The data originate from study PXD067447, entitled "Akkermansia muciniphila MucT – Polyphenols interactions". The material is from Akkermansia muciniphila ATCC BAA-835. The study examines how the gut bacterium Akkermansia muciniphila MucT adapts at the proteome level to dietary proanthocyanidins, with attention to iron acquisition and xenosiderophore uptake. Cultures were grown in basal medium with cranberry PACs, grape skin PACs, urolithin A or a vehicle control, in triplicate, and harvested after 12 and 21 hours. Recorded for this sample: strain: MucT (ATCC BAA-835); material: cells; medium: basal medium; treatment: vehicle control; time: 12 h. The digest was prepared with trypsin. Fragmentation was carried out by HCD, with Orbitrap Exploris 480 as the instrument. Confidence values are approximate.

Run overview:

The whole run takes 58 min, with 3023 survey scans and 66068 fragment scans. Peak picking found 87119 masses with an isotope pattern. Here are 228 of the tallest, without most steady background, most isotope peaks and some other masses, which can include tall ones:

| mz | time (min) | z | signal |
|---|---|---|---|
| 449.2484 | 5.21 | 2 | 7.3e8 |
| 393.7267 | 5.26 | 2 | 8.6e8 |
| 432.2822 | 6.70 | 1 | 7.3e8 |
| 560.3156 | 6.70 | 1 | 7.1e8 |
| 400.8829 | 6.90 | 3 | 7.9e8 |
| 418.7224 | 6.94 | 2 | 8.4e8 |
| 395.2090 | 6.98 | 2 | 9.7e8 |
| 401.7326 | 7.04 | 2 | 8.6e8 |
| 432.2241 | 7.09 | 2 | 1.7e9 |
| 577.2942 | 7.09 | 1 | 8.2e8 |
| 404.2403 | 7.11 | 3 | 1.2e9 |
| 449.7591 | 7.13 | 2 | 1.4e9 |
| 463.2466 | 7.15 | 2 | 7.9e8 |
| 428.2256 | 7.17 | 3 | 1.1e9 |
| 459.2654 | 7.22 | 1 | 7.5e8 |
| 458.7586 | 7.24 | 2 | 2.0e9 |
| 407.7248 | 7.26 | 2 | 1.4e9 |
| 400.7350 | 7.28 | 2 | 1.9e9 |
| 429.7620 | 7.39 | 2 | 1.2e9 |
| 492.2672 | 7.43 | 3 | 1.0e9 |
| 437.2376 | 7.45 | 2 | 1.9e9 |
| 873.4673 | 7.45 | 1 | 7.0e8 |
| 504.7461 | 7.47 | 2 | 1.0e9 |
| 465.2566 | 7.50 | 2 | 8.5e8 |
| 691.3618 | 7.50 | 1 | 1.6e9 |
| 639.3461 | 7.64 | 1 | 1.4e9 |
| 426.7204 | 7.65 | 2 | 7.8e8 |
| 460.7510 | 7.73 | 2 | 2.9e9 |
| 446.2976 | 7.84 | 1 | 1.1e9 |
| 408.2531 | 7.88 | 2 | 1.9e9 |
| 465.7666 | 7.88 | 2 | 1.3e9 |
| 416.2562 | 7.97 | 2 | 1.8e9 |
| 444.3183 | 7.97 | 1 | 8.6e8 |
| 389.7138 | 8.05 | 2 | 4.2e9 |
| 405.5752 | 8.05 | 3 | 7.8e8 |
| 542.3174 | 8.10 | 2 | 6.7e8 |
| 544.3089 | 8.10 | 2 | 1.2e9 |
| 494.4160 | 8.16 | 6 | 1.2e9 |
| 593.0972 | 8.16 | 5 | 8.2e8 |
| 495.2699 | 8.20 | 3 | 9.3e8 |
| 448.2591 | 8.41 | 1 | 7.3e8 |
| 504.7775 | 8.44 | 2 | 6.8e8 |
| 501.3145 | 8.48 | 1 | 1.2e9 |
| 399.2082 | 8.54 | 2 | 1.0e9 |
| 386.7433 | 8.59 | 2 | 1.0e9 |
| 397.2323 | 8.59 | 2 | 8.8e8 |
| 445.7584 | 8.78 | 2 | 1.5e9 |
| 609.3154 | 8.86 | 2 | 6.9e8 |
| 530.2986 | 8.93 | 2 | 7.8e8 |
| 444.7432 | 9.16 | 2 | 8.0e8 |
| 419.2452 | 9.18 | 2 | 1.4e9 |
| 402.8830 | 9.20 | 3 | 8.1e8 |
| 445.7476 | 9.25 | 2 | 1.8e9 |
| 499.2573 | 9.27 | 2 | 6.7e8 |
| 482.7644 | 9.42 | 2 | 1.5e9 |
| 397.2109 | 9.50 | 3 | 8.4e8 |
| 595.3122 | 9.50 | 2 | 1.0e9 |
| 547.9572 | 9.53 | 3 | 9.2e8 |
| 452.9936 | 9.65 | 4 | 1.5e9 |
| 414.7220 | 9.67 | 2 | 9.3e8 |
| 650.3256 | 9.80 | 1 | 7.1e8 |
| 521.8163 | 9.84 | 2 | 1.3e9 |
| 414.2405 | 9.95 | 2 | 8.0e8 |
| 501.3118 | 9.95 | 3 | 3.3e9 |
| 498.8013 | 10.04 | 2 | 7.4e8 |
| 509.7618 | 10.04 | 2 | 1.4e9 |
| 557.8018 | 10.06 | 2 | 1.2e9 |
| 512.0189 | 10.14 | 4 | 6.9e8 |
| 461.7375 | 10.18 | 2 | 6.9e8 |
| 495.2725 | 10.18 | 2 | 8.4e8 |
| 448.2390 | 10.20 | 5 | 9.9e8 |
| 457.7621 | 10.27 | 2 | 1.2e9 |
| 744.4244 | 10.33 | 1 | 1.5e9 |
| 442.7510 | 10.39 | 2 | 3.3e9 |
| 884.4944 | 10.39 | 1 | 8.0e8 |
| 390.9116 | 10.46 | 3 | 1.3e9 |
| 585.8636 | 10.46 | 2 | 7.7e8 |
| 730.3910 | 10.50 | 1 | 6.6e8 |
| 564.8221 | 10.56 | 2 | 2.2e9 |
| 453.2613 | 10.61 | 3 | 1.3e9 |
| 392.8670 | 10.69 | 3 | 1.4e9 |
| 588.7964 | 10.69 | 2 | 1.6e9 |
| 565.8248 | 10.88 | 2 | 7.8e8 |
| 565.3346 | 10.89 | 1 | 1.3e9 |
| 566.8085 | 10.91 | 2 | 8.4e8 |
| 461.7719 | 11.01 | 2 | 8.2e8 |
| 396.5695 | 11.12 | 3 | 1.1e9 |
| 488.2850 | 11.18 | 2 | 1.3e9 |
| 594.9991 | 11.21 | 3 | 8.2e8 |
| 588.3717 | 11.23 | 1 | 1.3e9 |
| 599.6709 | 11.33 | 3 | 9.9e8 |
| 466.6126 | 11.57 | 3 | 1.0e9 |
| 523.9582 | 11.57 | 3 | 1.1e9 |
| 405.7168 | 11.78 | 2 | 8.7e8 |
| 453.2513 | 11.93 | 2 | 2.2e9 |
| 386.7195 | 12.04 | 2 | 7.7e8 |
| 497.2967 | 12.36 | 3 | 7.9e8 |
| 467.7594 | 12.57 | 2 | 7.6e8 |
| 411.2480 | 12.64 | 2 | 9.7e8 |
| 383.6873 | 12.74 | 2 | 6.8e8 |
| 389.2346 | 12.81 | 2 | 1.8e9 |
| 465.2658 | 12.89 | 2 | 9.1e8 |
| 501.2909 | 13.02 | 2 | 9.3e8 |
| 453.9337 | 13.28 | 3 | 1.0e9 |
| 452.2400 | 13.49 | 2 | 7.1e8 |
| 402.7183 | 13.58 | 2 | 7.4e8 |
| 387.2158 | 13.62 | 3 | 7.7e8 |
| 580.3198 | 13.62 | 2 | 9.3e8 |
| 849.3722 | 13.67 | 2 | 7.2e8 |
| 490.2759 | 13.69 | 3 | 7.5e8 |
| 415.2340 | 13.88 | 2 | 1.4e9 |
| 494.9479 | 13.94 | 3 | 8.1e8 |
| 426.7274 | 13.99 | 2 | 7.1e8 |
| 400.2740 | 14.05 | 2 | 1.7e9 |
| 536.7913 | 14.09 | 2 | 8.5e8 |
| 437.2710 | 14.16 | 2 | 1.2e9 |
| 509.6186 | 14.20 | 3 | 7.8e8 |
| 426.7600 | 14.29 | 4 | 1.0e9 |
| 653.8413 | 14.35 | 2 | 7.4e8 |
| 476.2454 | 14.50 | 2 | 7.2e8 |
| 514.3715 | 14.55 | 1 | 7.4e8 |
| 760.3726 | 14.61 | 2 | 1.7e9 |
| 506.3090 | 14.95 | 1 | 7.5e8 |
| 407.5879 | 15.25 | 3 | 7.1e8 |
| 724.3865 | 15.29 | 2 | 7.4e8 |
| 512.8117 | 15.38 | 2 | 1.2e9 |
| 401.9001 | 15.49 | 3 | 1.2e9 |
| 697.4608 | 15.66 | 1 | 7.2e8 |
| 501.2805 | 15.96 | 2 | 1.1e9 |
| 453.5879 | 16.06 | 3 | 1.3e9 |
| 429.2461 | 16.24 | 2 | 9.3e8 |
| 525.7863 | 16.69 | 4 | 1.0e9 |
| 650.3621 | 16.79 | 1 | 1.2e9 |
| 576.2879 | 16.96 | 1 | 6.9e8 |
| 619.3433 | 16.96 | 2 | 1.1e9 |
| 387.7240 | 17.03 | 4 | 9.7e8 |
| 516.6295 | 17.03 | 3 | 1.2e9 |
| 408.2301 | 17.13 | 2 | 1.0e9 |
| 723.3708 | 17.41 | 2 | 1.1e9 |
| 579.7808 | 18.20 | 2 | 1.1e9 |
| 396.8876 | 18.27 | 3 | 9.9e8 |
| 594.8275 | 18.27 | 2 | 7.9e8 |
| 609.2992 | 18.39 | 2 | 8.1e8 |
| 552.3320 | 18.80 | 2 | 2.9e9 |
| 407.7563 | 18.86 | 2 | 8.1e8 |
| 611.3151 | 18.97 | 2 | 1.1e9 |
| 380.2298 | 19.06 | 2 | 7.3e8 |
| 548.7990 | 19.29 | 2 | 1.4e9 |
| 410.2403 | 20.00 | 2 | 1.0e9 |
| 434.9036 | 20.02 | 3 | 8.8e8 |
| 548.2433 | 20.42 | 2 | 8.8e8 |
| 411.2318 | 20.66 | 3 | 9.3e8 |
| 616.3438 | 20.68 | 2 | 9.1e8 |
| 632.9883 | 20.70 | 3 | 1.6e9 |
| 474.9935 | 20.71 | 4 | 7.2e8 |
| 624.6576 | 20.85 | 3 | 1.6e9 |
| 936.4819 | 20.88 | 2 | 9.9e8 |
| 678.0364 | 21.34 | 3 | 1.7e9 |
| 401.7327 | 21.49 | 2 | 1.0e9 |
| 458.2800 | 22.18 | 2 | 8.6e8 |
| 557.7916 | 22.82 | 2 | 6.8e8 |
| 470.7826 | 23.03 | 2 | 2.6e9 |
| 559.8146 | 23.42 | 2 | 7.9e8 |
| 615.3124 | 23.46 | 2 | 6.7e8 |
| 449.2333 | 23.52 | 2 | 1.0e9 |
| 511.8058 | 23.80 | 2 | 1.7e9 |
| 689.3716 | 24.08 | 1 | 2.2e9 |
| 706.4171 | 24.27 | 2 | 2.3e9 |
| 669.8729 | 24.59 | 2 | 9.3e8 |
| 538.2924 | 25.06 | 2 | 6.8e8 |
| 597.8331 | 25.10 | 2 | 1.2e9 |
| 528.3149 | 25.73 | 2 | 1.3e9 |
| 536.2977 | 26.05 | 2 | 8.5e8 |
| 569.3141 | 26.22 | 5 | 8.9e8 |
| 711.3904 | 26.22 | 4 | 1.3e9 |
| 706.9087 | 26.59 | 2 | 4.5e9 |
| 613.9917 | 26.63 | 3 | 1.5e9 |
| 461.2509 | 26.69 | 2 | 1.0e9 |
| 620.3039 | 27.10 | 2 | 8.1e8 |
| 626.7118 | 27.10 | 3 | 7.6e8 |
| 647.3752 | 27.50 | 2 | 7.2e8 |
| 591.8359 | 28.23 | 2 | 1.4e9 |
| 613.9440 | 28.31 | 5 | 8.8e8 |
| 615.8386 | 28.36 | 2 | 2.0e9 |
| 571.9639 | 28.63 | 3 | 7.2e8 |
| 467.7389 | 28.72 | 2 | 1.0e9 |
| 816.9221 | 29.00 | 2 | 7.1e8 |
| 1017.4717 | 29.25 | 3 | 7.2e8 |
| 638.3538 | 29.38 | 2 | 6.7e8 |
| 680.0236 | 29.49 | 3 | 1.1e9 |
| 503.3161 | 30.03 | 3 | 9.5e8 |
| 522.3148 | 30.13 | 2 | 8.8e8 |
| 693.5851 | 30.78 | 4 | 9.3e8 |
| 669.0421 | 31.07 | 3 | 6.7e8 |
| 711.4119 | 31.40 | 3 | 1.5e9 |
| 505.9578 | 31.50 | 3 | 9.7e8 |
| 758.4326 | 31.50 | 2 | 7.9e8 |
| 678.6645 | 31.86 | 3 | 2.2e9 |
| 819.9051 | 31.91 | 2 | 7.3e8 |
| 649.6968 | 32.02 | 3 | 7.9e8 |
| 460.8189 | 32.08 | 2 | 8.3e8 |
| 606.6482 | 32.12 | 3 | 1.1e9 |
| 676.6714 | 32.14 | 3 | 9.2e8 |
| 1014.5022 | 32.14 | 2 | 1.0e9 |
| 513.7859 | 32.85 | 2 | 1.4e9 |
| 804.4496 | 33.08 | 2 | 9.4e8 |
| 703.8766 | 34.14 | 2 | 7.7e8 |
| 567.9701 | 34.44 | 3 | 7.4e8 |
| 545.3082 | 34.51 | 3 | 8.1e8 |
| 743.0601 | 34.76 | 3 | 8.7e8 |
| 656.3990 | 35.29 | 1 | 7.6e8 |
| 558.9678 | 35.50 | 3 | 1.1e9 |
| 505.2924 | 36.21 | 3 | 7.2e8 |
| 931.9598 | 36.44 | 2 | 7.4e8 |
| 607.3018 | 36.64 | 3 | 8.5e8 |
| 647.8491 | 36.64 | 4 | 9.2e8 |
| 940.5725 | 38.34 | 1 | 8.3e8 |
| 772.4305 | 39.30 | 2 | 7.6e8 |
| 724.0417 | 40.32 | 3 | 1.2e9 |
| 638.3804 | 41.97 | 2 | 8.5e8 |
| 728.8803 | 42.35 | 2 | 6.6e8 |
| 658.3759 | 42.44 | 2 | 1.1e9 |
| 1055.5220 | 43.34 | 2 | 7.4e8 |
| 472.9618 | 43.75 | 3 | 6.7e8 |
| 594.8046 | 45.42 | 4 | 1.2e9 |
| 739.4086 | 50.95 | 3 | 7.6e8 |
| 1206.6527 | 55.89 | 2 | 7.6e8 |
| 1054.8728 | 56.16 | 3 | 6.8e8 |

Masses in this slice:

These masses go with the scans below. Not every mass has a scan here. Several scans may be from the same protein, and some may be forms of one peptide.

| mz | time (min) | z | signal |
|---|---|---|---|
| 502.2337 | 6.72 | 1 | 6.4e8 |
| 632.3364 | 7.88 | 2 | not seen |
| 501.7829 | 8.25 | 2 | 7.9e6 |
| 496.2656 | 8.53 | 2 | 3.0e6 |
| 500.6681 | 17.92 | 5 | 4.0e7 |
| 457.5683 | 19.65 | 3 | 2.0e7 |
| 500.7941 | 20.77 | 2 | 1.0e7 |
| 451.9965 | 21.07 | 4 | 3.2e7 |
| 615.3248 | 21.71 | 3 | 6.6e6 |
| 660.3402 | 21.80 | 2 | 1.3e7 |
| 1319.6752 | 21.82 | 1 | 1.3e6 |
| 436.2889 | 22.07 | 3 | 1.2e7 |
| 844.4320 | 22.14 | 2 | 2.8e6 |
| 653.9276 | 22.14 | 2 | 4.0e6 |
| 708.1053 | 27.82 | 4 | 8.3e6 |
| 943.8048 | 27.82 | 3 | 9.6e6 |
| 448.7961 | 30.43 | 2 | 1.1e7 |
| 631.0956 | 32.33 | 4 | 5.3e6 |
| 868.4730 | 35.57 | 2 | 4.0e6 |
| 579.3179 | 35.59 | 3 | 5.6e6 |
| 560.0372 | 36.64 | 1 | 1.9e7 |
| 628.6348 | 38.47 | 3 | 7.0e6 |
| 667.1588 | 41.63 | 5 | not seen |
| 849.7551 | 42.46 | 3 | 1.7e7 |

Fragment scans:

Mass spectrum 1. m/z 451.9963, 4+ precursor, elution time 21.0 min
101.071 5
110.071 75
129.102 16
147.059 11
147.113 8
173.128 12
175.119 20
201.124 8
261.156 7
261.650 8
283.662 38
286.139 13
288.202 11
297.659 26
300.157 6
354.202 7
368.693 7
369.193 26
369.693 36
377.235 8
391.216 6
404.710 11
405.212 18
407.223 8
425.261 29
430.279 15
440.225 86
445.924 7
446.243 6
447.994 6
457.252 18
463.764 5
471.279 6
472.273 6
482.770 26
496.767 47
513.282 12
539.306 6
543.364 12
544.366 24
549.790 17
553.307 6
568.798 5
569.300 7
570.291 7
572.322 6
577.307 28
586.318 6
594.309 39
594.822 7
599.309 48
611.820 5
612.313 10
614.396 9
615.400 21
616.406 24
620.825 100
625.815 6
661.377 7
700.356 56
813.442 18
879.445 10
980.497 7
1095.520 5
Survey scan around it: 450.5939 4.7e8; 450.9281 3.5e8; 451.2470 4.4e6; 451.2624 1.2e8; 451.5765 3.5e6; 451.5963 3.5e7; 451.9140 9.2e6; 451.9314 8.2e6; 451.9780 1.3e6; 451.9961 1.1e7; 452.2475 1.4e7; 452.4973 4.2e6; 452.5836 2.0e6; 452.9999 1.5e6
Explained peaks: none
Call: unknown

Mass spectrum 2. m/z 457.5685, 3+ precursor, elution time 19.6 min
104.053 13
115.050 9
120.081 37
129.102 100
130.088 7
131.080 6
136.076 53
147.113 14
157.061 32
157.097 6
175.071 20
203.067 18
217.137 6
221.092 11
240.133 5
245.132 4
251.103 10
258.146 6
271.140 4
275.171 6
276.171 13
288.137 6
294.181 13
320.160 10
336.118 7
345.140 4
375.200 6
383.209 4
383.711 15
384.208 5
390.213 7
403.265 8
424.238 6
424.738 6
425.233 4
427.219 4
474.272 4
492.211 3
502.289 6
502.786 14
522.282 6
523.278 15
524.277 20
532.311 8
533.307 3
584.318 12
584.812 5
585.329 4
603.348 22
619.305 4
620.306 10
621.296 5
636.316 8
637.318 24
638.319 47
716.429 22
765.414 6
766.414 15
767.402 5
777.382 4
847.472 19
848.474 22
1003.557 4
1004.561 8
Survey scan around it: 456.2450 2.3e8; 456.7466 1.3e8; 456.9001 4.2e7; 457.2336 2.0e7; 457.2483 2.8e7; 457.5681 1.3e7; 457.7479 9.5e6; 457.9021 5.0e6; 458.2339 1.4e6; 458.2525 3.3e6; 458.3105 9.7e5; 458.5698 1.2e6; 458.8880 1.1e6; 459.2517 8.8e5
Explained peaks: none
Call: unknown
Part of the spectrum fits: SDYGVMLAEKQK/3 at m/z 456.90, with y1 147.113, b2 203.067, y2 275.171, y3 403.265, y4 532.311, y5 603.348, y6 716.429, y7 847.472, y9 1003.557

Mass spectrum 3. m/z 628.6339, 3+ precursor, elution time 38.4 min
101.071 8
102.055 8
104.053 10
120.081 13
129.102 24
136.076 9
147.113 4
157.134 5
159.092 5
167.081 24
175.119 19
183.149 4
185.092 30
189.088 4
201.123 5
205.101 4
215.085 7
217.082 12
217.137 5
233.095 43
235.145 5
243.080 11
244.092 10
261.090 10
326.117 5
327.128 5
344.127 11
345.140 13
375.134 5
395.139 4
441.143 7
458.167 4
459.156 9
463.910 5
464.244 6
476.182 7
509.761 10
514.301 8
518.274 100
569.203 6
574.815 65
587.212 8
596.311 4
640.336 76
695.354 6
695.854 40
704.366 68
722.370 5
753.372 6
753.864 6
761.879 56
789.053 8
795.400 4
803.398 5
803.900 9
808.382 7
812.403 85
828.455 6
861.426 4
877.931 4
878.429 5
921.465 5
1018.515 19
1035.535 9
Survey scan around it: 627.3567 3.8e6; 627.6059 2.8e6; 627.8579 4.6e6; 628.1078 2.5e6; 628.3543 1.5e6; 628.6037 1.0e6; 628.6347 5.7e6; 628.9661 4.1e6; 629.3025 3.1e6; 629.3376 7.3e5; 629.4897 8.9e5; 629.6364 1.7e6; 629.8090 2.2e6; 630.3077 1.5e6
Explained peaks:
| m/z | ion |
|---|---|
| 518.274 | y8²⁺ |
| 812.403 | y13²⁺ |
| 640.336 | y10²⁺ |
| 704.366 | y11²⁺ |
| 574.815 | y9²⁺ |
| 761.879 | y12²⁺ |
| 233.095 | a2 |
| 695.854 | y11-NH3²⁺ |
| 175.119 | y1 |
| 1018.515 | y8-NH3 |
| 345.140 | internal-TDQ |
| 120.081 | immonium F |
| 217.082 | internal-TD |
| 243.080 | b2-H2O |
| 344.127 | b3-H2O |
| 261.090 | b2 |
| 509.761 | y8-NH3²⁺ |
| 244.092 | internal-DQ |
| 104.053 | immonium M |
| 1035.535 | y8 |
| 803.900 | y13-H2O²⁺ M+1 |
| 459.156 | b4-H2O |
| 101.071 | immonium Q |
| 102.055 | a1 |
| 587.212 | b5-H2O |
| 476.182 | internal-MTDQ |
| 808.382 | y6-NH3 |
| 753.372 | y12-NH3²⁺ |
| 695.354 | y11-H2O²⁺ |
| 327.128 | internal-TDQ-H2O |
| 803.398 | y13-H2O²⁺ |
| 375.134 | internal-DQM |
| 878.429 | y14²⁺ M+1 |
| 921.465 | y7-NH3 |
| 877.931 | y14²⁺ |
| 189.088 | internal-TD-CO |
Call: EMTDQMLPLFSRMER, probability 99%
From: Serine/threonine protein kinase (Amuc_0589, B2UPE9)

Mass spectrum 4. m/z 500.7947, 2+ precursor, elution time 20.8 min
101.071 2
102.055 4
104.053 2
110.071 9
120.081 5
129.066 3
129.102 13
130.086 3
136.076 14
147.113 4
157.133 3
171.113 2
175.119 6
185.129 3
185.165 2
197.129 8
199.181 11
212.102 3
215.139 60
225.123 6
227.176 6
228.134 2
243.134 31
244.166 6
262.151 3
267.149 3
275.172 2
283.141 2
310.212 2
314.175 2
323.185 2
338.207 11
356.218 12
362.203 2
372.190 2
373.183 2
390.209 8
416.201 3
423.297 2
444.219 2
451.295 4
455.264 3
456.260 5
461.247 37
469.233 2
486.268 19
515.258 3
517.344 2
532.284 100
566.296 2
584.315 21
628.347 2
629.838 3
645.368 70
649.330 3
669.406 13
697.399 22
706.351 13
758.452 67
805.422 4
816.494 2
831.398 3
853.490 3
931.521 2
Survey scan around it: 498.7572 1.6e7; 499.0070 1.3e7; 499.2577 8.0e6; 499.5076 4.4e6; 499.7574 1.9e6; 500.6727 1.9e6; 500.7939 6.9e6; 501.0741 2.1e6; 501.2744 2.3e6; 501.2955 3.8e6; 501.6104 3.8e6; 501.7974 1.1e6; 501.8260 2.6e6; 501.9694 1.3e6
Explained peaks:
| m/z | ion |
|---|---|
| 532.284 | y5 |
| 645.368 | y6 |
| 758.452 | y7 |
| 215.139 | a2 |
| 461.247 | y4 |
| 243.134 | b2 |
| 356.218 | b3 |
| 338.207 | b3-H2O |
| 199.181 | internal-IL-CO |
| 390.209 | y3 |
| 225.123 | b2-H2O |
| 227.176 | internal-IL |
| 175.119 | y1 |
| 102.055 | a1 |
| 451.295 | b4-H2O |
| 262.151 | y2 |
| 185.129 | internal-LA |
| 157.133 | internal-LA-CO |
| 515.258 | y5-NH3 |
| 373.183 | y3-NH3 |
| 101.071 | immonium Q |
| 628.347 | y6-NH3 |
| 444.219 | y4-NH3 |
| 323.185 | y6²⁺ |
Call: EILLAAQSR, probability 99%
From: Serine/threonine protein kinase (Amuc_0589, B2UPE9)

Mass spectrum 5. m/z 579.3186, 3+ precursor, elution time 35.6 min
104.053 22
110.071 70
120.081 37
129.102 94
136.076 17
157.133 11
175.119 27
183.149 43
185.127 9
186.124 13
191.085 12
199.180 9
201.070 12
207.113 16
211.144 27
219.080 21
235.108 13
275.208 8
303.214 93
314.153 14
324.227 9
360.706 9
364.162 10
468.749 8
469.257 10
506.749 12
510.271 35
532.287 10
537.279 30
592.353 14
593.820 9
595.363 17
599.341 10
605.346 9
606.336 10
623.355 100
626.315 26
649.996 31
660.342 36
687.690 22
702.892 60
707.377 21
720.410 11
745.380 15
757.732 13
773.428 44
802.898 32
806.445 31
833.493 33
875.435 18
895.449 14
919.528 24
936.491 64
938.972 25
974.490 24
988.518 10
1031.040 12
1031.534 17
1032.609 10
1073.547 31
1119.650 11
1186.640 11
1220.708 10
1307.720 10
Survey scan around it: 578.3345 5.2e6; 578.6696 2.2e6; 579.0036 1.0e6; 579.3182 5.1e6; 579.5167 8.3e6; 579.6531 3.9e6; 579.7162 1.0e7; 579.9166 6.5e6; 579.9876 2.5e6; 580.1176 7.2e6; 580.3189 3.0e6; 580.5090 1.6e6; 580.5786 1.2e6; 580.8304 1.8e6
Explained peaks:
| m/z | ion |
|---|---|
| 129.102 | y1-H2O |
| 702.892 | y13²⁺ |
| 806.445 | y7 |
| 919.528 | y8 |
| 104.053 | immonium M |
| 219.080 | b2 |
| 707.377 | y6 |
| 592.353 | y5 |
| 314.153 | b3-H2O |
| 201.070 | b2-H2O |
| 191.085 | a2 |
| 1119.650 | y10 |
| 1032.609 | y9 |
| 1307.720 | y12 |
| 275.208 | y2 |
Call: MSIPSTSLLVDSMVKK, probability 99%
From: Transcriptional regulator, MarR family (Amuc_2028, B2UP67)

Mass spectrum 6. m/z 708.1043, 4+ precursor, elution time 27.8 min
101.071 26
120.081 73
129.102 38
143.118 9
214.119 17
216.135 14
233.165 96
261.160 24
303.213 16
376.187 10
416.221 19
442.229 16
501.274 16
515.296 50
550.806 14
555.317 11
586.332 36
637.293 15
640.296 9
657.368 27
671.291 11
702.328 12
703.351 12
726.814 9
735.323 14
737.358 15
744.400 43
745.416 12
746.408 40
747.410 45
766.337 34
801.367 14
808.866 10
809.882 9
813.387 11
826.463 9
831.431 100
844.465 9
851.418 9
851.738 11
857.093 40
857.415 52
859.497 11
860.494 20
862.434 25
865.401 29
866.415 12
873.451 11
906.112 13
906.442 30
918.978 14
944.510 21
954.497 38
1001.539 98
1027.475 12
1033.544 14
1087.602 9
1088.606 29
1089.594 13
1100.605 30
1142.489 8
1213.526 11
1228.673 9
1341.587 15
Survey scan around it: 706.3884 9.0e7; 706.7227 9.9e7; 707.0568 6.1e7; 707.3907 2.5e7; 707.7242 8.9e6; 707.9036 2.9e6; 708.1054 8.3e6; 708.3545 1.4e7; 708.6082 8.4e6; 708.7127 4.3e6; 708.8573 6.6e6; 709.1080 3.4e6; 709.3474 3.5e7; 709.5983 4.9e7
Explained peaks:
| m/z | ion |
|---|---|
| 831.431 | y8 |
| 1001.539 | y10 |
| 233.165 | a2 |
| 120.081 | immonium F |
| 515.296 | y4 |
| 744.400 | y7 |
| 857.093 | y24³⁺ |
| 129.102 | y1-H2O |
| 586.332 | y5 |
| 906.442 | y25³⁺ M+1 |
| 1100.605 | y11 |
| 865.401 | b15²⁺ |
| 657.368 | y6 |
| 101.071 | immonium Q |
| 261.160 | b2 |
| 944.510 | y9 |
| 416.221 | y8²⁺ |
| 303.213 | y2 |
| 501.274 | y10²⁺ |
| 735.323 | b6 |
| 801.367 | b14²⁺ |
| 550.806 | y11²⁺ |
| 906.112 | y25³⁺ |
| 376.187 | b3 |
| 1228.673 | y12 |
Call: LFDNMNDRPLADAQQVGISSAAPDRK, probability 99%
From: Cytochrome c class I (Amuc_1874, B2UN77)

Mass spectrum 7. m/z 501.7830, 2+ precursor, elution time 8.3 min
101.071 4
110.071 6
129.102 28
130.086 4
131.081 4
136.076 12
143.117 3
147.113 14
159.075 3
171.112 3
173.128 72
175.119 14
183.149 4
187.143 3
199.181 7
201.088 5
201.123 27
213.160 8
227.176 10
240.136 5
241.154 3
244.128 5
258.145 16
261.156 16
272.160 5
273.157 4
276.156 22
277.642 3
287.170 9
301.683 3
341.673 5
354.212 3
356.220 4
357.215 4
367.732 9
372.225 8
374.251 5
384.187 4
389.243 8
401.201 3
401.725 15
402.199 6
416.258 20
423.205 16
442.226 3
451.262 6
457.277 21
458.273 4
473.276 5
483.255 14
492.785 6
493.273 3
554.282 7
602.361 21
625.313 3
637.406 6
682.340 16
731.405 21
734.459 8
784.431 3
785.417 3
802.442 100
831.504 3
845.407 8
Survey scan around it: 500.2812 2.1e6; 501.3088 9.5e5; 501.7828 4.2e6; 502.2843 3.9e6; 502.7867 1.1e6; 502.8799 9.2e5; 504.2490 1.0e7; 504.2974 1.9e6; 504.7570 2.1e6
Explained peaks:
| m/z | ion |
|---|---|
| 802.442 | y7 |
| 173.128 | a2 |
| 201.123 | b2 |
| 602.361 | y5 |
| 731.405 | y6 |
| 682.340 | b7-H2O |
| 401.725 | y7²⁺ |
| 175.119 | y1 |
| 451.262 | y8²⁺ |
| 374.251 | y3 |
| 272.160 | b3 |
| 201.088 | internal-AE |
| 171.112 | internal-VA |
| 401.201 | b4 |
| 301.683 | y5²⁺ |
| 493.273 | parent-NH3²⁺ |
| 785.417 | y7-NH3 |
| 143.117 | internal-VA-CO |
| 784.431 | y7-H2O |
Call: TVAEVEAKR, probability 99%
From: Serine/threonine protein kinase (Amuc_0589, B2UPE9)

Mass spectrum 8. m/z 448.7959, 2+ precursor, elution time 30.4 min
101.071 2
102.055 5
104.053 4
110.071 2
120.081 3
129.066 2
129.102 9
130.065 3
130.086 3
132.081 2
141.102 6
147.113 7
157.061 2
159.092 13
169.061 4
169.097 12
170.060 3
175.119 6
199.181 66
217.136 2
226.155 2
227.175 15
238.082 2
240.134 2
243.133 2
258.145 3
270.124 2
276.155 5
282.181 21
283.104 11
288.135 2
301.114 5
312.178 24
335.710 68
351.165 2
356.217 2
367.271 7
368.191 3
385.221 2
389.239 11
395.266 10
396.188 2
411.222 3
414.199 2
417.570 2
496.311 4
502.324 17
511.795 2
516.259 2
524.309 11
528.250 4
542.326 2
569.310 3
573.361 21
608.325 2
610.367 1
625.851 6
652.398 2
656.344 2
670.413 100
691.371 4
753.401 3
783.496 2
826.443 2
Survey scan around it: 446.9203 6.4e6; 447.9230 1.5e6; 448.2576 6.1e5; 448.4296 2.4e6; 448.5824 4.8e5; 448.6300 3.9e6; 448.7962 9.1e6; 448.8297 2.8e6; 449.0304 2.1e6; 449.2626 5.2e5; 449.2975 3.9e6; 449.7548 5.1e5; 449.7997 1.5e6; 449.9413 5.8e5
Explained peaks:
| m/z | ion |
|---|---|
| 670.413 | y6 |
| 335.710 | y6²⁺ |
| 199.181 | a2 |
| 282.181 | internal-LPA |
| 573.361 | y5 |
| 502.324 | y4 |
| 227.175 | b2 |
| 169.097 | internal-PA |
| 389.239 | y3 |
| 524.309 | internal-PALLE |
| 395.266 | b4 |
| 129.102 | y1-H2O |
| 367.271 | a4 |
| 147.113 | y1 |
| 141.102 | internal-PA-CO |
| 276.155 | y2 |
| 102.055 | immonium E |
| 258.145 | y2-H2O |
| 130.086 | y1-NH3 |
| 783.496 | y7 |
| 652.398 | y6-H2O |
| 356.217 | internal-LLE |
| 243.133 | internal-LE |
Call: LLPALLEK, probability 75%; else ILPALLEK, probability 20%
The I/L forms fit the peaks equally well.
From: Serine/threonine protein kinase (Amuc_0589, B2UPE9)
Probable second peptide in the scan: EGNLQEWMIDRIPKTDHR/5 at m/z 448.43, with y1 175.119, b3 301.114, y2 312.178, b4 414.199, y4 528.250, y5 656.344, y6 753.401

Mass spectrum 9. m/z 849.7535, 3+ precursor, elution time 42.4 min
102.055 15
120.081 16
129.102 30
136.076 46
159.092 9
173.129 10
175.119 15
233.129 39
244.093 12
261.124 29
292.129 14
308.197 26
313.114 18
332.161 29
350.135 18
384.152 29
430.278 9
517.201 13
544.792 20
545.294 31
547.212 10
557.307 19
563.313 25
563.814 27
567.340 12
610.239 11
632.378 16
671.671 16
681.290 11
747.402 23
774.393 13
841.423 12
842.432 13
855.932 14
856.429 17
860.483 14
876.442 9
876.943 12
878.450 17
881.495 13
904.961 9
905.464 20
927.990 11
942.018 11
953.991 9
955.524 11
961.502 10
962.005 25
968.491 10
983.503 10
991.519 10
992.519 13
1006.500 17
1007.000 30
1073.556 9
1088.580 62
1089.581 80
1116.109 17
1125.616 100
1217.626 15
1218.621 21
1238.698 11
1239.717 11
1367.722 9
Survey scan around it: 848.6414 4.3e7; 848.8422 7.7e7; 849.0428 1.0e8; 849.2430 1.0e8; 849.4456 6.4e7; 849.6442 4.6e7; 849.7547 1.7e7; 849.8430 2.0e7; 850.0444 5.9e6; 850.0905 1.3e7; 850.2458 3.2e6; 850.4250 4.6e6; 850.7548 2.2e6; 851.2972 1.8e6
Explained peaks:
| m/z | ion |
|---|---|
| 1125.616 | y10 |
| 136.076 | immonium Y |
| 384.152 | b5-H2O |
| 563.814 | y10²⁺ M+1 |
| 563.313 | y10²⁺ |
| 313.114 | b4-H2O |
| 878.450 | y15²⁺ |
| 120.081 | immonium F |
| 102.055 | a1 |
| 175.119 | y1 |
| 292.129 | internal-GAY |
| 881.495 | y8 |
| 567.340 | y5 |
| 1238.698 | y11 |
| 927.990 | y16²⁺ |
| 547.212 | b6-H2O |
| 983.503 | y17-NH3²⁺ |
| 430.278 | y4 |
| 1073.556 | y18²⁺ |
| 159.092 | immonium W |
| 1367.722 | y12 |
Call: EGSGAYQVSWN(+0.98)ELPFNSLHALAR, probability 55%; else EGSGAYQVSWNELPFNSLHALAR isolated at M+1, probability 30%
A deamidated peptide is hard to tell from a heavier isotope of the unmodified one.
From: Serine/threonine protein kinase (Amuc_0589, B2UPE9)

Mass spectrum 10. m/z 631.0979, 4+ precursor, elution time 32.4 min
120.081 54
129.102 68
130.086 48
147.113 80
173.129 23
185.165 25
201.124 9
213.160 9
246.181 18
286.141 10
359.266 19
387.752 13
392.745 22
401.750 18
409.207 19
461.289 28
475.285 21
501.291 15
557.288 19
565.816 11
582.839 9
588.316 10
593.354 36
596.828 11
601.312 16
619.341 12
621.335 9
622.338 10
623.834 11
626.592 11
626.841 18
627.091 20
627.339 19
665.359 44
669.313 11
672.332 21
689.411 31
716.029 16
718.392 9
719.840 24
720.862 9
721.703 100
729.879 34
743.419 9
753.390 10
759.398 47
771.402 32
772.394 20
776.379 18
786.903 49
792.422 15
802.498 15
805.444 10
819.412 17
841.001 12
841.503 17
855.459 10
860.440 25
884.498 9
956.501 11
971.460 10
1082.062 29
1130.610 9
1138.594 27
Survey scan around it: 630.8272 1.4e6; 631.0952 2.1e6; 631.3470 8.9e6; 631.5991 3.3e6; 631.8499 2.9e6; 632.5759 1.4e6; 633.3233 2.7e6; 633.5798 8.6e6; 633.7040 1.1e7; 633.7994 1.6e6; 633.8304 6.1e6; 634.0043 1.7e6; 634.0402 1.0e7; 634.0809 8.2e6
Explained peaks:
| m/z | ion |
|---|---|
| 721.703 | b19³⁺ |
| 147.113 | y1 |
| 129.102 | y1-H2O |
| 120.081 | immonium F |
| 786.903 | y14²⁺ |
| 130.086 | y1-NH3 |
| 759.398 | b20³⁺ |
| 665.359 | y12²⁺ |
| 729.879 | y13²⁺ |
| 689.411 | b6 |
| 1082.062 | b19²⁺ |
| 1138.594 | b20²⁺ |
| 185.165 | internal-LV-CO |
| 860.440 | y15²⁺ |
| 173.129 | a2 |
| 392.745 | b7-H2O²⁺ |
| 475.285 | b8²⁺ |
| 627.091 | parent-NH3⁴⁺ M+1 |
| 627.339 | parent-NH3⁴⁺ M+2 |
| 359.266 | y3 |
| 401.750 | b7²⁺ |
| 626.841 | parent-NH3⁴⁺ |
| 246.181 | y2 |
| 802.498 | b7 |
| 792.422 | b21³⁺ |
| 501.291 | y9²⁺ |
| 626.592 | parent-H2O⁴⁺ |
| 596.828 | b10²⁺ |
| 565.816 | y10²⁺ |
| 623.834 | b11-NH3²⁺ |
| 286.141 | internal-GDL |
| 588.316 | b10-NH3²⁺ |
| 213.160 | internal-LV |
| 1130.610 | y10 |
| 621.335 | y11-NH3²⁺ |
| 201.124 | b2 |
Call: SIRFGKLFNEAQESLNRGDLVK, probability 99%
From: Serine/threonine protein kinase (Amuc_0589, B2UPE9)

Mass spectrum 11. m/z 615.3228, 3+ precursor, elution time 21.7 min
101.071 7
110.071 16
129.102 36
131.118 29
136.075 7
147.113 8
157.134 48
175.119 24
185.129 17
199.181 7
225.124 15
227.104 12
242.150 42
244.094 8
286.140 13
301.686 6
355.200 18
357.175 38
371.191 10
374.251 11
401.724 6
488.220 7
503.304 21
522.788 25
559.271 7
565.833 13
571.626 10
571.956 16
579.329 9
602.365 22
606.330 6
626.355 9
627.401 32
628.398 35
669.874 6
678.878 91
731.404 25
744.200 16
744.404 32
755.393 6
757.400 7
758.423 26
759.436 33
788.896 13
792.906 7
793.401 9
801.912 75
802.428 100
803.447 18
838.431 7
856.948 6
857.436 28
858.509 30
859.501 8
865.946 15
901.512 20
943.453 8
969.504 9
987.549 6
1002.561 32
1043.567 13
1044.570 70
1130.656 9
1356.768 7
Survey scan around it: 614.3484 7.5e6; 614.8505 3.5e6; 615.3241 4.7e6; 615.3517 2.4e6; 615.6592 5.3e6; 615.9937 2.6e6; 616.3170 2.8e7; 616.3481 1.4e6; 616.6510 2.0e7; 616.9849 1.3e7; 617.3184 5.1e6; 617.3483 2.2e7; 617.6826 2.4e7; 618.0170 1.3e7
Relative to scan 7, the neutral mass is about 841.40 Da heavier. Recurring here: scan 7's y1, y3, y5, y5²⁺, y6 and y7²⁺.
Explained peaks:
| m/z | ion |
|---|---|
| 678.878 | y12²⁺ |
| 801.912 | y14²⁺ |
| 242.150 | b2 |
| 357.175 | b3 |
| 1002.561 | y9 |
| 744.404 | y13²⁺ |
| 857.436 | y15-NH3²⁺ |
| 731.404 | y6 |
| 175.119 | y1 |
| 602.365 | y5 |
| 901.512 | y8 |
| 355.200 | internal-PEK |
| 865.946 | y15²⁺ |
| 225.124 | b2-NH3 |
| 565.833 | y10²⁺ |
| 227.104 | internal-PE |
| 374.251 | y3 |
| 1130.656 | y10 |
| 626.355 | internal-PEKTVA |
| 793.401 | y14-NH3²⁺ |
| 943.453 | b8 |
| 244.094 | internal-QD |
| 488.220 | b4 |
| 792.906 | y14-H2O²⁺ |
| 1356.768 | y12 |
| 101.071 | immonium Q |
| 401.724 | y7²⁺ |
| 301.686 | y5²⁺ |
| 856.948 | y15-H2O²⁺ |
| 669.874 | y12-H2O²⁺ |
Call: LQDMPEKTVAEVEAKR, probability 99%
From: Serine/threonine protein kinase (Amuc_0589, B2UPE9)

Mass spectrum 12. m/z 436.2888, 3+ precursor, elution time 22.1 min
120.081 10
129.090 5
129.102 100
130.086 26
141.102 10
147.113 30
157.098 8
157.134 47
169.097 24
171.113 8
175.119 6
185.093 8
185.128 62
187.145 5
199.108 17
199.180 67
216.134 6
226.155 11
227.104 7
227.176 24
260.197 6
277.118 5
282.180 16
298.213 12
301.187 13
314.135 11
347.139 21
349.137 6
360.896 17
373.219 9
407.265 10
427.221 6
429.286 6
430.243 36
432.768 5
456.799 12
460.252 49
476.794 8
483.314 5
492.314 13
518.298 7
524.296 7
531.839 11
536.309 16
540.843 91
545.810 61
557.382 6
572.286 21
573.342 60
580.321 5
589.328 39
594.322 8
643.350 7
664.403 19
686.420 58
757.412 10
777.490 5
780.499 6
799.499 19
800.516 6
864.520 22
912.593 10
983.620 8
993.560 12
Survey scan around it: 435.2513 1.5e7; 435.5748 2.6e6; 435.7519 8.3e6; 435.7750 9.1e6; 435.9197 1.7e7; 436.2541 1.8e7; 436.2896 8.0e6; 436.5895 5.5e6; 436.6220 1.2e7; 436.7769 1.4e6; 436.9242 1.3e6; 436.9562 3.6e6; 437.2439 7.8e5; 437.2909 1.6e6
Explained peaks:
| m/z | ion |
|---|---|
| 129.102 | y1-H2O |
| 540.843 | y10²⁺ |
| 199.180 | a2 |
| 686.420 | y6 |
| 147.113 | y1 |
| 130.086 | y1-NH3 |
| 227.176 | b2 |
| 799.499 | y7 |
| 360.896 | y10³⁺ |
| 282.180 | internal-LPA |
| 301.187 | y3 |
| 492.314 | y9²⁺ |
| 298.213 | internal-ALL |
| 456.799 | y8²⁺ |
| 531.839 | y10-H2O²⁺ |
| 912.593 | y8 |
| 983.620 | y9 |
| 557.382 | y5 |
| 429.286 | y4 |
| 483.314 | y9-H2O²⁺ |
Call: LLPALLEKKPGK, probability 75%; else ILPALLEKKPGK, probability 20%
The I/L forms fit the peaks equally well.
From: Serine/threonine protein kinase (Amuc_0589, B2UPE9)
Probable second peptide in the scan: KSPESLKEFLK/3 at m/z 435.92, with b2 216.134, y2 260.197, y3 407.265, y4 536.309, y5 664.403, y6 777.490, y7 864.520, y8 993.560

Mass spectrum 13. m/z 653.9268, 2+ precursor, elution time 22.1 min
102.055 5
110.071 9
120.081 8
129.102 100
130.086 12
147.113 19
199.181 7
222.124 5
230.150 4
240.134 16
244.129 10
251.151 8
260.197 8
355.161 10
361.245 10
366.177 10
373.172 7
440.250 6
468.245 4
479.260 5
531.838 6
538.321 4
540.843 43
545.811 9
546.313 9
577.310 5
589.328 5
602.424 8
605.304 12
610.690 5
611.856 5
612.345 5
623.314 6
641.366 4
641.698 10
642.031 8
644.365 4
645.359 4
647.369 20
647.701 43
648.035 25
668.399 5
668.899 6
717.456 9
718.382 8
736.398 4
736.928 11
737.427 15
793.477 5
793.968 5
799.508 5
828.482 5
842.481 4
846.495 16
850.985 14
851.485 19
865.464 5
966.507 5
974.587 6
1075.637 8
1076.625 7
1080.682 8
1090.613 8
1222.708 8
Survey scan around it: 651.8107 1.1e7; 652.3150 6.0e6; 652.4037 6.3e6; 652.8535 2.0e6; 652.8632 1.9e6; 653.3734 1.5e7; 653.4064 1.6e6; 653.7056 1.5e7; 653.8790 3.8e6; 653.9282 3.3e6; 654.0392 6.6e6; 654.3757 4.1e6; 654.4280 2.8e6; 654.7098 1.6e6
Explained peaks:
| m/z | ion |
|---|---|
| 129.102 | y1-H2O |
| 540.843 | y10²⁺ |
| 147.113 | y1 |
| 130.086 | y1-NH3 |
| 1080.682 | y10 |
| 199.181 | a2 |
| 531.838 | y10-H2O²⁺ |
| 668.399 | y6-H2O |
| 799.508 | y7 |
| 102.055 | immonium E |
Call: LLPALLEKKPGK, probability 70%; else ILPALLEKKPGK, probability 20%
The I/L forms fit the peaks equally well.
From: Serine/threonine protein kinase (Amuc_0589, B2UPE9)
Probable second peptide in the scan: EKDIHLFTKEDLKTLK/3 at m/z 653.37, with y2 260.197, y3 361.245, b3 373.172, y5 602.424, b5 623.314, b6 736.398, y7 846.495, y8 974.587, y9 1075.637, y10 1222.708

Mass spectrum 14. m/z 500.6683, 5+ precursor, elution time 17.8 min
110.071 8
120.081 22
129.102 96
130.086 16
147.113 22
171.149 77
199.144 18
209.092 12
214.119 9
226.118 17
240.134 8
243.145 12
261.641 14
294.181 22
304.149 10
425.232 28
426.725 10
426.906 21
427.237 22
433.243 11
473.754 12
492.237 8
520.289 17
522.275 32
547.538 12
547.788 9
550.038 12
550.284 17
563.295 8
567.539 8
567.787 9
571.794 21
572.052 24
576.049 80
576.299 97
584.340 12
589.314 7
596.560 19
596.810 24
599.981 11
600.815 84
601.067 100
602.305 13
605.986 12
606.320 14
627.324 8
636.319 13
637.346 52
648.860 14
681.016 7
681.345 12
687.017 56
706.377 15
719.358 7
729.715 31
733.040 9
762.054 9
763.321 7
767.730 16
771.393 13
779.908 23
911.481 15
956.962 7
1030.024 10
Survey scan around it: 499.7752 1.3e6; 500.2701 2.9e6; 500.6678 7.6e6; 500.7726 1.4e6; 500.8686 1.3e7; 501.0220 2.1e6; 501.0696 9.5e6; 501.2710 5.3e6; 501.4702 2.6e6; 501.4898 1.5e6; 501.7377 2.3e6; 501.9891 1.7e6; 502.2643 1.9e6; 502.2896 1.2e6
Explained peaks: none
Call: no reliable match

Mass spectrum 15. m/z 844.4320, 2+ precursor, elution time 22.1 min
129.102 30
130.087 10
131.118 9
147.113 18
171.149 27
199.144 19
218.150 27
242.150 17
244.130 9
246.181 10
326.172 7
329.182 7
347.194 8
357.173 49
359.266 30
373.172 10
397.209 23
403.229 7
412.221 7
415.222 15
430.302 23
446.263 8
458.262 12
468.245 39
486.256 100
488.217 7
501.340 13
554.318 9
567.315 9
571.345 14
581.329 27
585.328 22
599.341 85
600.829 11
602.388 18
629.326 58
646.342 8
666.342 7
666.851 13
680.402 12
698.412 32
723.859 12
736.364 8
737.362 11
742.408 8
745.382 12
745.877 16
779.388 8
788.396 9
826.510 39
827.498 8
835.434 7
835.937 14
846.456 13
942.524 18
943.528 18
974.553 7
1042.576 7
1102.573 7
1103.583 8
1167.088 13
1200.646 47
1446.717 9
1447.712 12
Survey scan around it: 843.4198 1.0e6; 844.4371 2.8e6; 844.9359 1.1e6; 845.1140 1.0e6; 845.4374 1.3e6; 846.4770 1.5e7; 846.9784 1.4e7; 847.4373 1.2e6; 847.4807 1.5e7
Relative to scan 11, the neutral mass is about 156.10 Da lighter. Recurring here: scan 11's b2, b3 and b4. Shifted by that mass: scan 11's y3 to 218.150 (y2 here), y5 to 446.263 (y4 here), y9 to 846.456 (y8 here), y10 to 974.553 (y9 here), y12 to 1200.646 (y11 here).
Explained peaks:
| m/z | ion |
|---|---|
| 357.173 | b3 |
| 1200.646 | y11 |
| 129.102 | y1-H2O |
| 218.150 | y2 |
| 147.113 | y1 |
| 242.150 | b2 |
| 415.222 | y8-NH3²⁺ |
| 835.937 | parent-H2O²⁺ M+1 |
| 846.456 | y8 |
| 1447.712 | y13 M+1 |
| 723.859 | y13²⁺ |
| 458.262 | internal-EKTV |
| 600.829 | y11²⁺ |
| 130.087 | y1-NH3 |
| 1446.717 | y13 |
| 446.263 | y4 |
| 347.194 | y3 |
| 646.342 | y6 |
| 1103.583 | y10 |
| 329.182 | a3 |
| 666.342 | y12²⁺ |
| 835.434 | parent-H2O²⁺ |
| 974.553 | y9 |
| 488.217 | b4 |
Call: LQDMPEKTVAEVEAK, probability 99%
From: Serine/threonine protein kinase (Amuc_0589, B2UPE9)
Probable second peptide in the scan: VVESPYRTEEGKNVSLIPEGAQK/3 at m/z 844.11, with b2 199.144, y4 403.229, y6 629.326, y7 742.408, y9 942.524

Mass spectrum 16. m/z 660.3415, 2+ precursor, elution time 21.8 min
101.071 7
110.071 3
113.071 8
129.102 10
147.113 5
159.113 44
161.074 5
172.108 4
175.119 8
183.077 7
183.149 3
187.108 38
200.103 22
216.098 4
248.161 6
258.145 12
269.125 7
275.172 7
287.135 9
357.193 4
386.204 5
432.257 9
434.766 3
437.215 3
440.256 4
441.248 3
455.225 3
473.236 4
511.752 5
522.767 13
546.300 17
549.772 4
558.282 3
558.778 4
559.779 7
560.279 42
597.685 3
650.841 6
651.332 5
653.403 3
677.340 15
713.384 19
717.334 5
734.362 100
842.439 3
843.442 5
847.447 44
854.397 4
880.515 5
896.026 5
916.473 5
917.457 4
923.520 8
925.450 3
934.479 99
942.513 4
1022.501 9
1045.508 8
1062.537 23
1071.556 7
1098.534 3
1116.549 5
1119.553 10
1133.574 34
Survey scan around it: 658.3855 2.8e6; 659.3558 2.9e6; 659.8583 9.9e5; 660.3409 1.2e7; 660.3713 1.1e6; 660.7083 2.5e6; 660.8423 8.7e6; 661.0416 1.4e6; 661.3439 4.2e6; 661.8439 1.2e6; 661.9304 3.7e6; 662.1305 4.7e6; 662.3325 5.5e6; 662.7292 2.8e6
Explained peaks:
| m/z | ion |
|---|---|
| 734.362 | y7 |
| 934.479 | y9 |
| 847.447 | y8 |
| 159.113 | a2 |
| 187.108 | b2 |
| 1133.574 | y11 |
| 1062.537 | y10 |
| 200.103 | internal-AQ |
| 546.300 | y5 |
| 677.340 | y6 |
| 522.767 | y10-H2O²⁺ |
| 258.145 | b3 |
| 287.135 | internal-AQS |
| 432.257 | y4 |
| 1045.508 | y10-NH3 |
| 175.119 | y1 |
| 101.071 | immonium Q |
| 269.125 | internal-AQS-H2O |
| 1116.549 | y11-NH3 |
| 386.204 | b4 |
| 717.334 | y7-NH3 |
| 916.473 | y9-H2O |
| 651.332 | parent-H2O²⁺ |
| 473.236 | b5 |
| 172.108 | internal-AQ-CO |
| 558.778 | y11-NH3²⁺ |
| 917.457 | y9-NH3 |
| 216.098 | internal-QS |
| 455.225 | b5-H2O |
| 558.282 | y11-H2O²⁺ |
Call: SVAQSLGMNGTVR, probability 99%
From: Cytochrome c class I (Amuc_1874, B2UN77)

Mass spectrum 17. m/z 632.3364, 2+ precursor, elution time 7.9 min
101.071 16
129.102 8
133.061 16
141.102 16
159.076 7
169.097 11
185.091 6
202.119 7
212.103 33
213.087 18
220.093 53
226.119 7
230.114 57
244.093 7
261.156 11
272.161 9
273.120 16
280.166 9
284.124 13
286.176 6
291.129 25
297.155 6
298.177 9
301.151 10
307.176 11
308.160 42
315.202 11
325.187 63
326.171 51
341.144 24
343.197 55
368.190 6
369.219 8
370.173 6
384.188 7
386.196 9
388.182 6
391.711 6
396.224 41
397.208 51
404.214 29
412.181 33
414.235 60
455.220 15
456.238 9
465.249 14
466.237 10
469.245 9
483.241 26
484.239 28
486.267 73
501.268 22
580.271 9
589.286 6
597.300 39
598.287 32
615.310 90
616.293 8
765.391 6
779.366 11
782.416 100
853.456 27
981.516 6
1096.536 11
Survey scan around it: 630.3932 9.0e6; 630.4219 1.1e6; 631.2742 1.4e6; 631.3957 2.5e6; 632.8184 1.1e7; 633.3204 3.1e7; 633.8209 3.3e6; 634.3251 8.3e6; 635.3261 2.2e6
Explained peaks: none
Call: unassigned

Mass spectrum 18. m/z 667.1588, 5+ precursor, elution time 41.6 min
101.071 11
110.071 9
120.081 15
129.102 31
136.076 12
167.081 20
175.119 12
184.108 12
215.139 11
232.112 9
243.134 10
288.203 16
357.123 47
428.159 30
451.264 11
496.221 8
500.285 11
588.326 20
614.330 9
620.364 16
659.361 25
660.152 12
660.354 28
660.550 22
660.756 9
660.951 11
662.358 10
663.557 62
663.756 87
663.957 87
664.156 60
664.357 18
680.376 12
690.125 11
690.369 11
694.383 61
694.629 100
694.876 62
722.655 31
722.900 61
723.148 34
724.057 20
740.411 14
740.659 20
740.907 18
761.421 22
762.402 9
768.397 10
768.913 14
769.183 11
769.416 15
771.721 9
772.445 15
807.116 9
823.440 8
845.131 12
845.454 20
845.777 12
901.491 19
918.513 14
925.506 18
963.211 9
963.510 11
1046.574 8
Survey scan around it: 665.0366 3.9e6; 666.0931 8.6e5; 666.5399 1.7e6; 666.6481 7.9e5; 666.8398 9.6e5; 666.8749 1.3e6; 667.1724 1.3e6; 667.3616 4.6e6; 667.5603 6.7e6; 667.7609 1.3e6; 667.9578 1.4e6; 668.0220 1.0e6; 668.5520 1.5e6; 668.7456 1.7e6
Explained peaks:
| m/z | ion |
|---|---|
| 663.756 | parent-NH3⁵⁺ |
| 663.957 | parent-NH3⁵⁺ M+1 |
| 663.557 | parent-H2O⁵⁺ |
| 664.156 | parent-NH3⁵⁺ M+2 |
| 357.123 | b3-NH3 |
| 428.159 | b4-NH3 |
| 659.361 | y5 |
| 761.421 | y19³⁺ |
| 588.326 | y4 |
| 901.491 | y7 |
| 925.506 | y24³⁺ |
| 664.357 | parent-NH3⁵⁺ M+3 |
| 620.364 | y10²⁺ |
| 288.203 | y2 |
| 772.445 | y6 |
| 845.131 | y21³⁺ |
| 136.076 | immonium Y |
| 175.119 | y1 |
| 101.071 | a1 |
| 451.264 | y3 |
| 768.397 | b21³⁺ |
| 110.071 | immonium H |
| 232.112 | a2 |
| 807.116 | y20³⁺ |
| 963.211 | y25³⁺ |
Call: QMNALGALNHLMTNRQEGIPLKELAHYLR, probability 99%
From: Transcriptional regulator, MarR family (Amuc_2028, B2UP67)

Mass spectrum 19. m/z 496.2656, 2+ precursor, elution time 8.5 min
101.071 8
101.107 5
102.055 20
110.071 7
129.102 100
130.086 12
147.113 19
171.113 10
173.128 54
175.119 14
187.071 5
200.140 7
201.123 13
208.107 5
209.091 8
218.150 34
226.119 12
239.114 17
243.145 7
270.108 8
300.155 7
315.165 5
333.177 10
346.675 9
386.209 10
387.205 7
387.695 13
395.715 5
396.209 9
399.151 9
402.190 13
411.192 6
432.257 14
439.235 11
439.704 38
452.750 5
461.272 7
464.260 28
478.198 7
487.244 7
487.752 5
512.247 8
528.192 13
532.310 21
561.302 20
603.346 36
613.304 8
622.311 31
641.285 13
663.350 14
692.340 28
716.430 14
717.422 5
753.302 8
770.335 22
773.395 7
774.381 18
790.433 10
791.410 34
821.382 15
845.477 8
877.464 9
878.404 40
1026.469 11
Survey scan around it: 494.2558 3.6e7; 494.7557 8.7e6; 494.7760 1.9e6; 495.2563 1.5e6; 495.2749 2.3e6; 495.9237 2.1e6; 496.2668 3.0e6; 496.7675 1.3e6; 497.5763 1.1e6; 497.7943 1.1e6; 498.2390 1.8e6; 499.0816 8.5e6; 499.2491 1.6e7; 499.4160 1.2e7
Explained peaks:
| m/z | ion |
|---|---|
| 129.102 | y1-H2O |
| 102.055 | immonium E |
| 147.113 | y1 |
| 774.381 | y6-H2O |
| 663.350 | y5 |
| 387.695 | y6-H2O²⁺ |
| 130.086 | y1-NH3 |
| 101.071 | immonium Q |
| 200.140 | b2 |
| 101.107 | a1 |
| 487.752 | parent-NH3²⁺ |
Call: KAEEMQKK, probability 45%
From: a variant or close relative of Serine/threonine protein kinase (Amuc_0589, B2UPE9), if the peptide is right
Probable second peptide in the scan: KNPGDEELAAKDAK/3 at m/z 495.92, with y2 218.150, b2 243.145, y3 333.177, y4 461.272, b5 512.247, y5 532.310, y6 603.346, b6 641.285, y7 716.430, b7 770.335, y8 845.477

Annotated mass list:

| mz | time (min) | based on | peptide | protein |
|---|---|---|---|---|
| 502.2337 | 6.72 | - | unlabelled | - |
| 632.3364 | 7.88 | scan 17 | unlabelled | - |
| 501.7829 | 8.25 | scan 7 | TVAEVEAKR | Serine/threonine protein kinase (B2UPE9) |
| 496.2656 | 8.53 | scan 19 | KAEEMQKK (only a guess) | a variant or close relative of Serine/threonine protein kinase (B2UPE9), if the peptide is right |
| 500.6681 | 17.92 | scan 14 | unlabelled | - |
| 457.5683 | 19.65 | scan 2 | unlabelled | - |
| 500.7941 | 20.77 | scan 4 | EILLAAQSR | Serine/threonine protein kinase (B2UPE9) |
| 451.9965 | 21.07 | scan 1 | unlabelled | - |
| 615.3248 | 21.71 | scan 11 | LQDMPEKTVAEVEAKR | Serine/threonine protein kinase (B2UPE9) |
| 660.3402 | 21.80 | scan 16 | SVAQSLGMNGTVR | Cytochrome c class I (B2UN77) |
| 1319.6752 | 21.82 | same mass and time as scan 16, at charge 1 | SVAQSLGMNGTVR | Cytochrome c class I (B2UN77) |
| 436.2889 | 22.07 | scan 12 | LLPALLEKKPGK (I or L uncertain) | Serine/threonine protein kinase (B2UPE9) |
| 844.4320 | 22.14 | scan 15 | LQDMPEKTVAEVEAK | Serine/threonine protein kinase (B2UPE9) |
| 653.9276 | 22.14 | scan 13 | LLPALLEKKPGK (I or L uncertain) | Serine/threonine protein kinase (B2UPE9) |
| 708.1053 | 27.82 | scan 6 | LFDNMNDRPLADAQQVGISSAAPDRK | Cytochrome c class I (B2UN77) |
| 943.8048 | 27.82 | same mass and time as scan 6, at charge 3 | LFDNMNDRPLADAQQVGISSAAPDRK | Cytochrome c class I (B2UN77) |
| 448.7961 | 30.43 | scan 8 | LLPALLEK (I or L uncertain) | Serine/threonine protein kinase (B2UPE9) |
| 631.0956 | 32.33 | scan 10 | SIRFGKLFNEAQESLNRGDLVK | Serine/threonine protein kinase (B2UPE9) |
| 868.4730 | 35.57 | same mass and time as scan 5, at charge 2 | MSIPSTSLLVDSMVKK | Transcriptional regulator, MarR family (B2UP67) |
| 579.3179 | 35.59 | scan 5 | MSIPSTSLLVDSMVKK | Transcriptional regulator, MarR family (B2UP67) |
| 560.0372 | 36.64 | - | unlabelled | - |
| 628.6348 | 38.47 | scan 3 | EMTDQMLPLFSRMER | Serine/threonine protein kinase (B2UPE9) |
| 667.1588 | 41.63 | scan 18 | QMNALGALNHLMTNRQEGIPLKELAHYLR | Transcriptional regulator, MarR family (B2UP67) |
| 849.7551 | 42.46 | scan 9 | EGSGAYQVSWN(+0.98)ELPFNSLHALAR (uncertain) | Serine/threonine protein kinase (B2UPE9) |

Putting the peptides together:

- Scans 3, 4, 7, 8, 9, 10, 11, 12, 13 and 15: 9 peptides of Serine/threonine protein kinase (Amuc_0589, B2UPE9). These scans cover residues 395-416, 571-586, 656-664, 711-737 and 766-788 of its 860 residues. Scan 19 may belong here too.
- Scans 5 and 18: 2 peptides of Transcriptional regulator, MarR family (Amuc_2028, B2UP67). These scans cover residues 45-89 of its 156 residues.
- Scans 6 and 16: 2 peptides of Cytochrome c class I (Amuc_1874, B2UN77). These scans cover residues 33-58 and 66-78 of its 220 residues.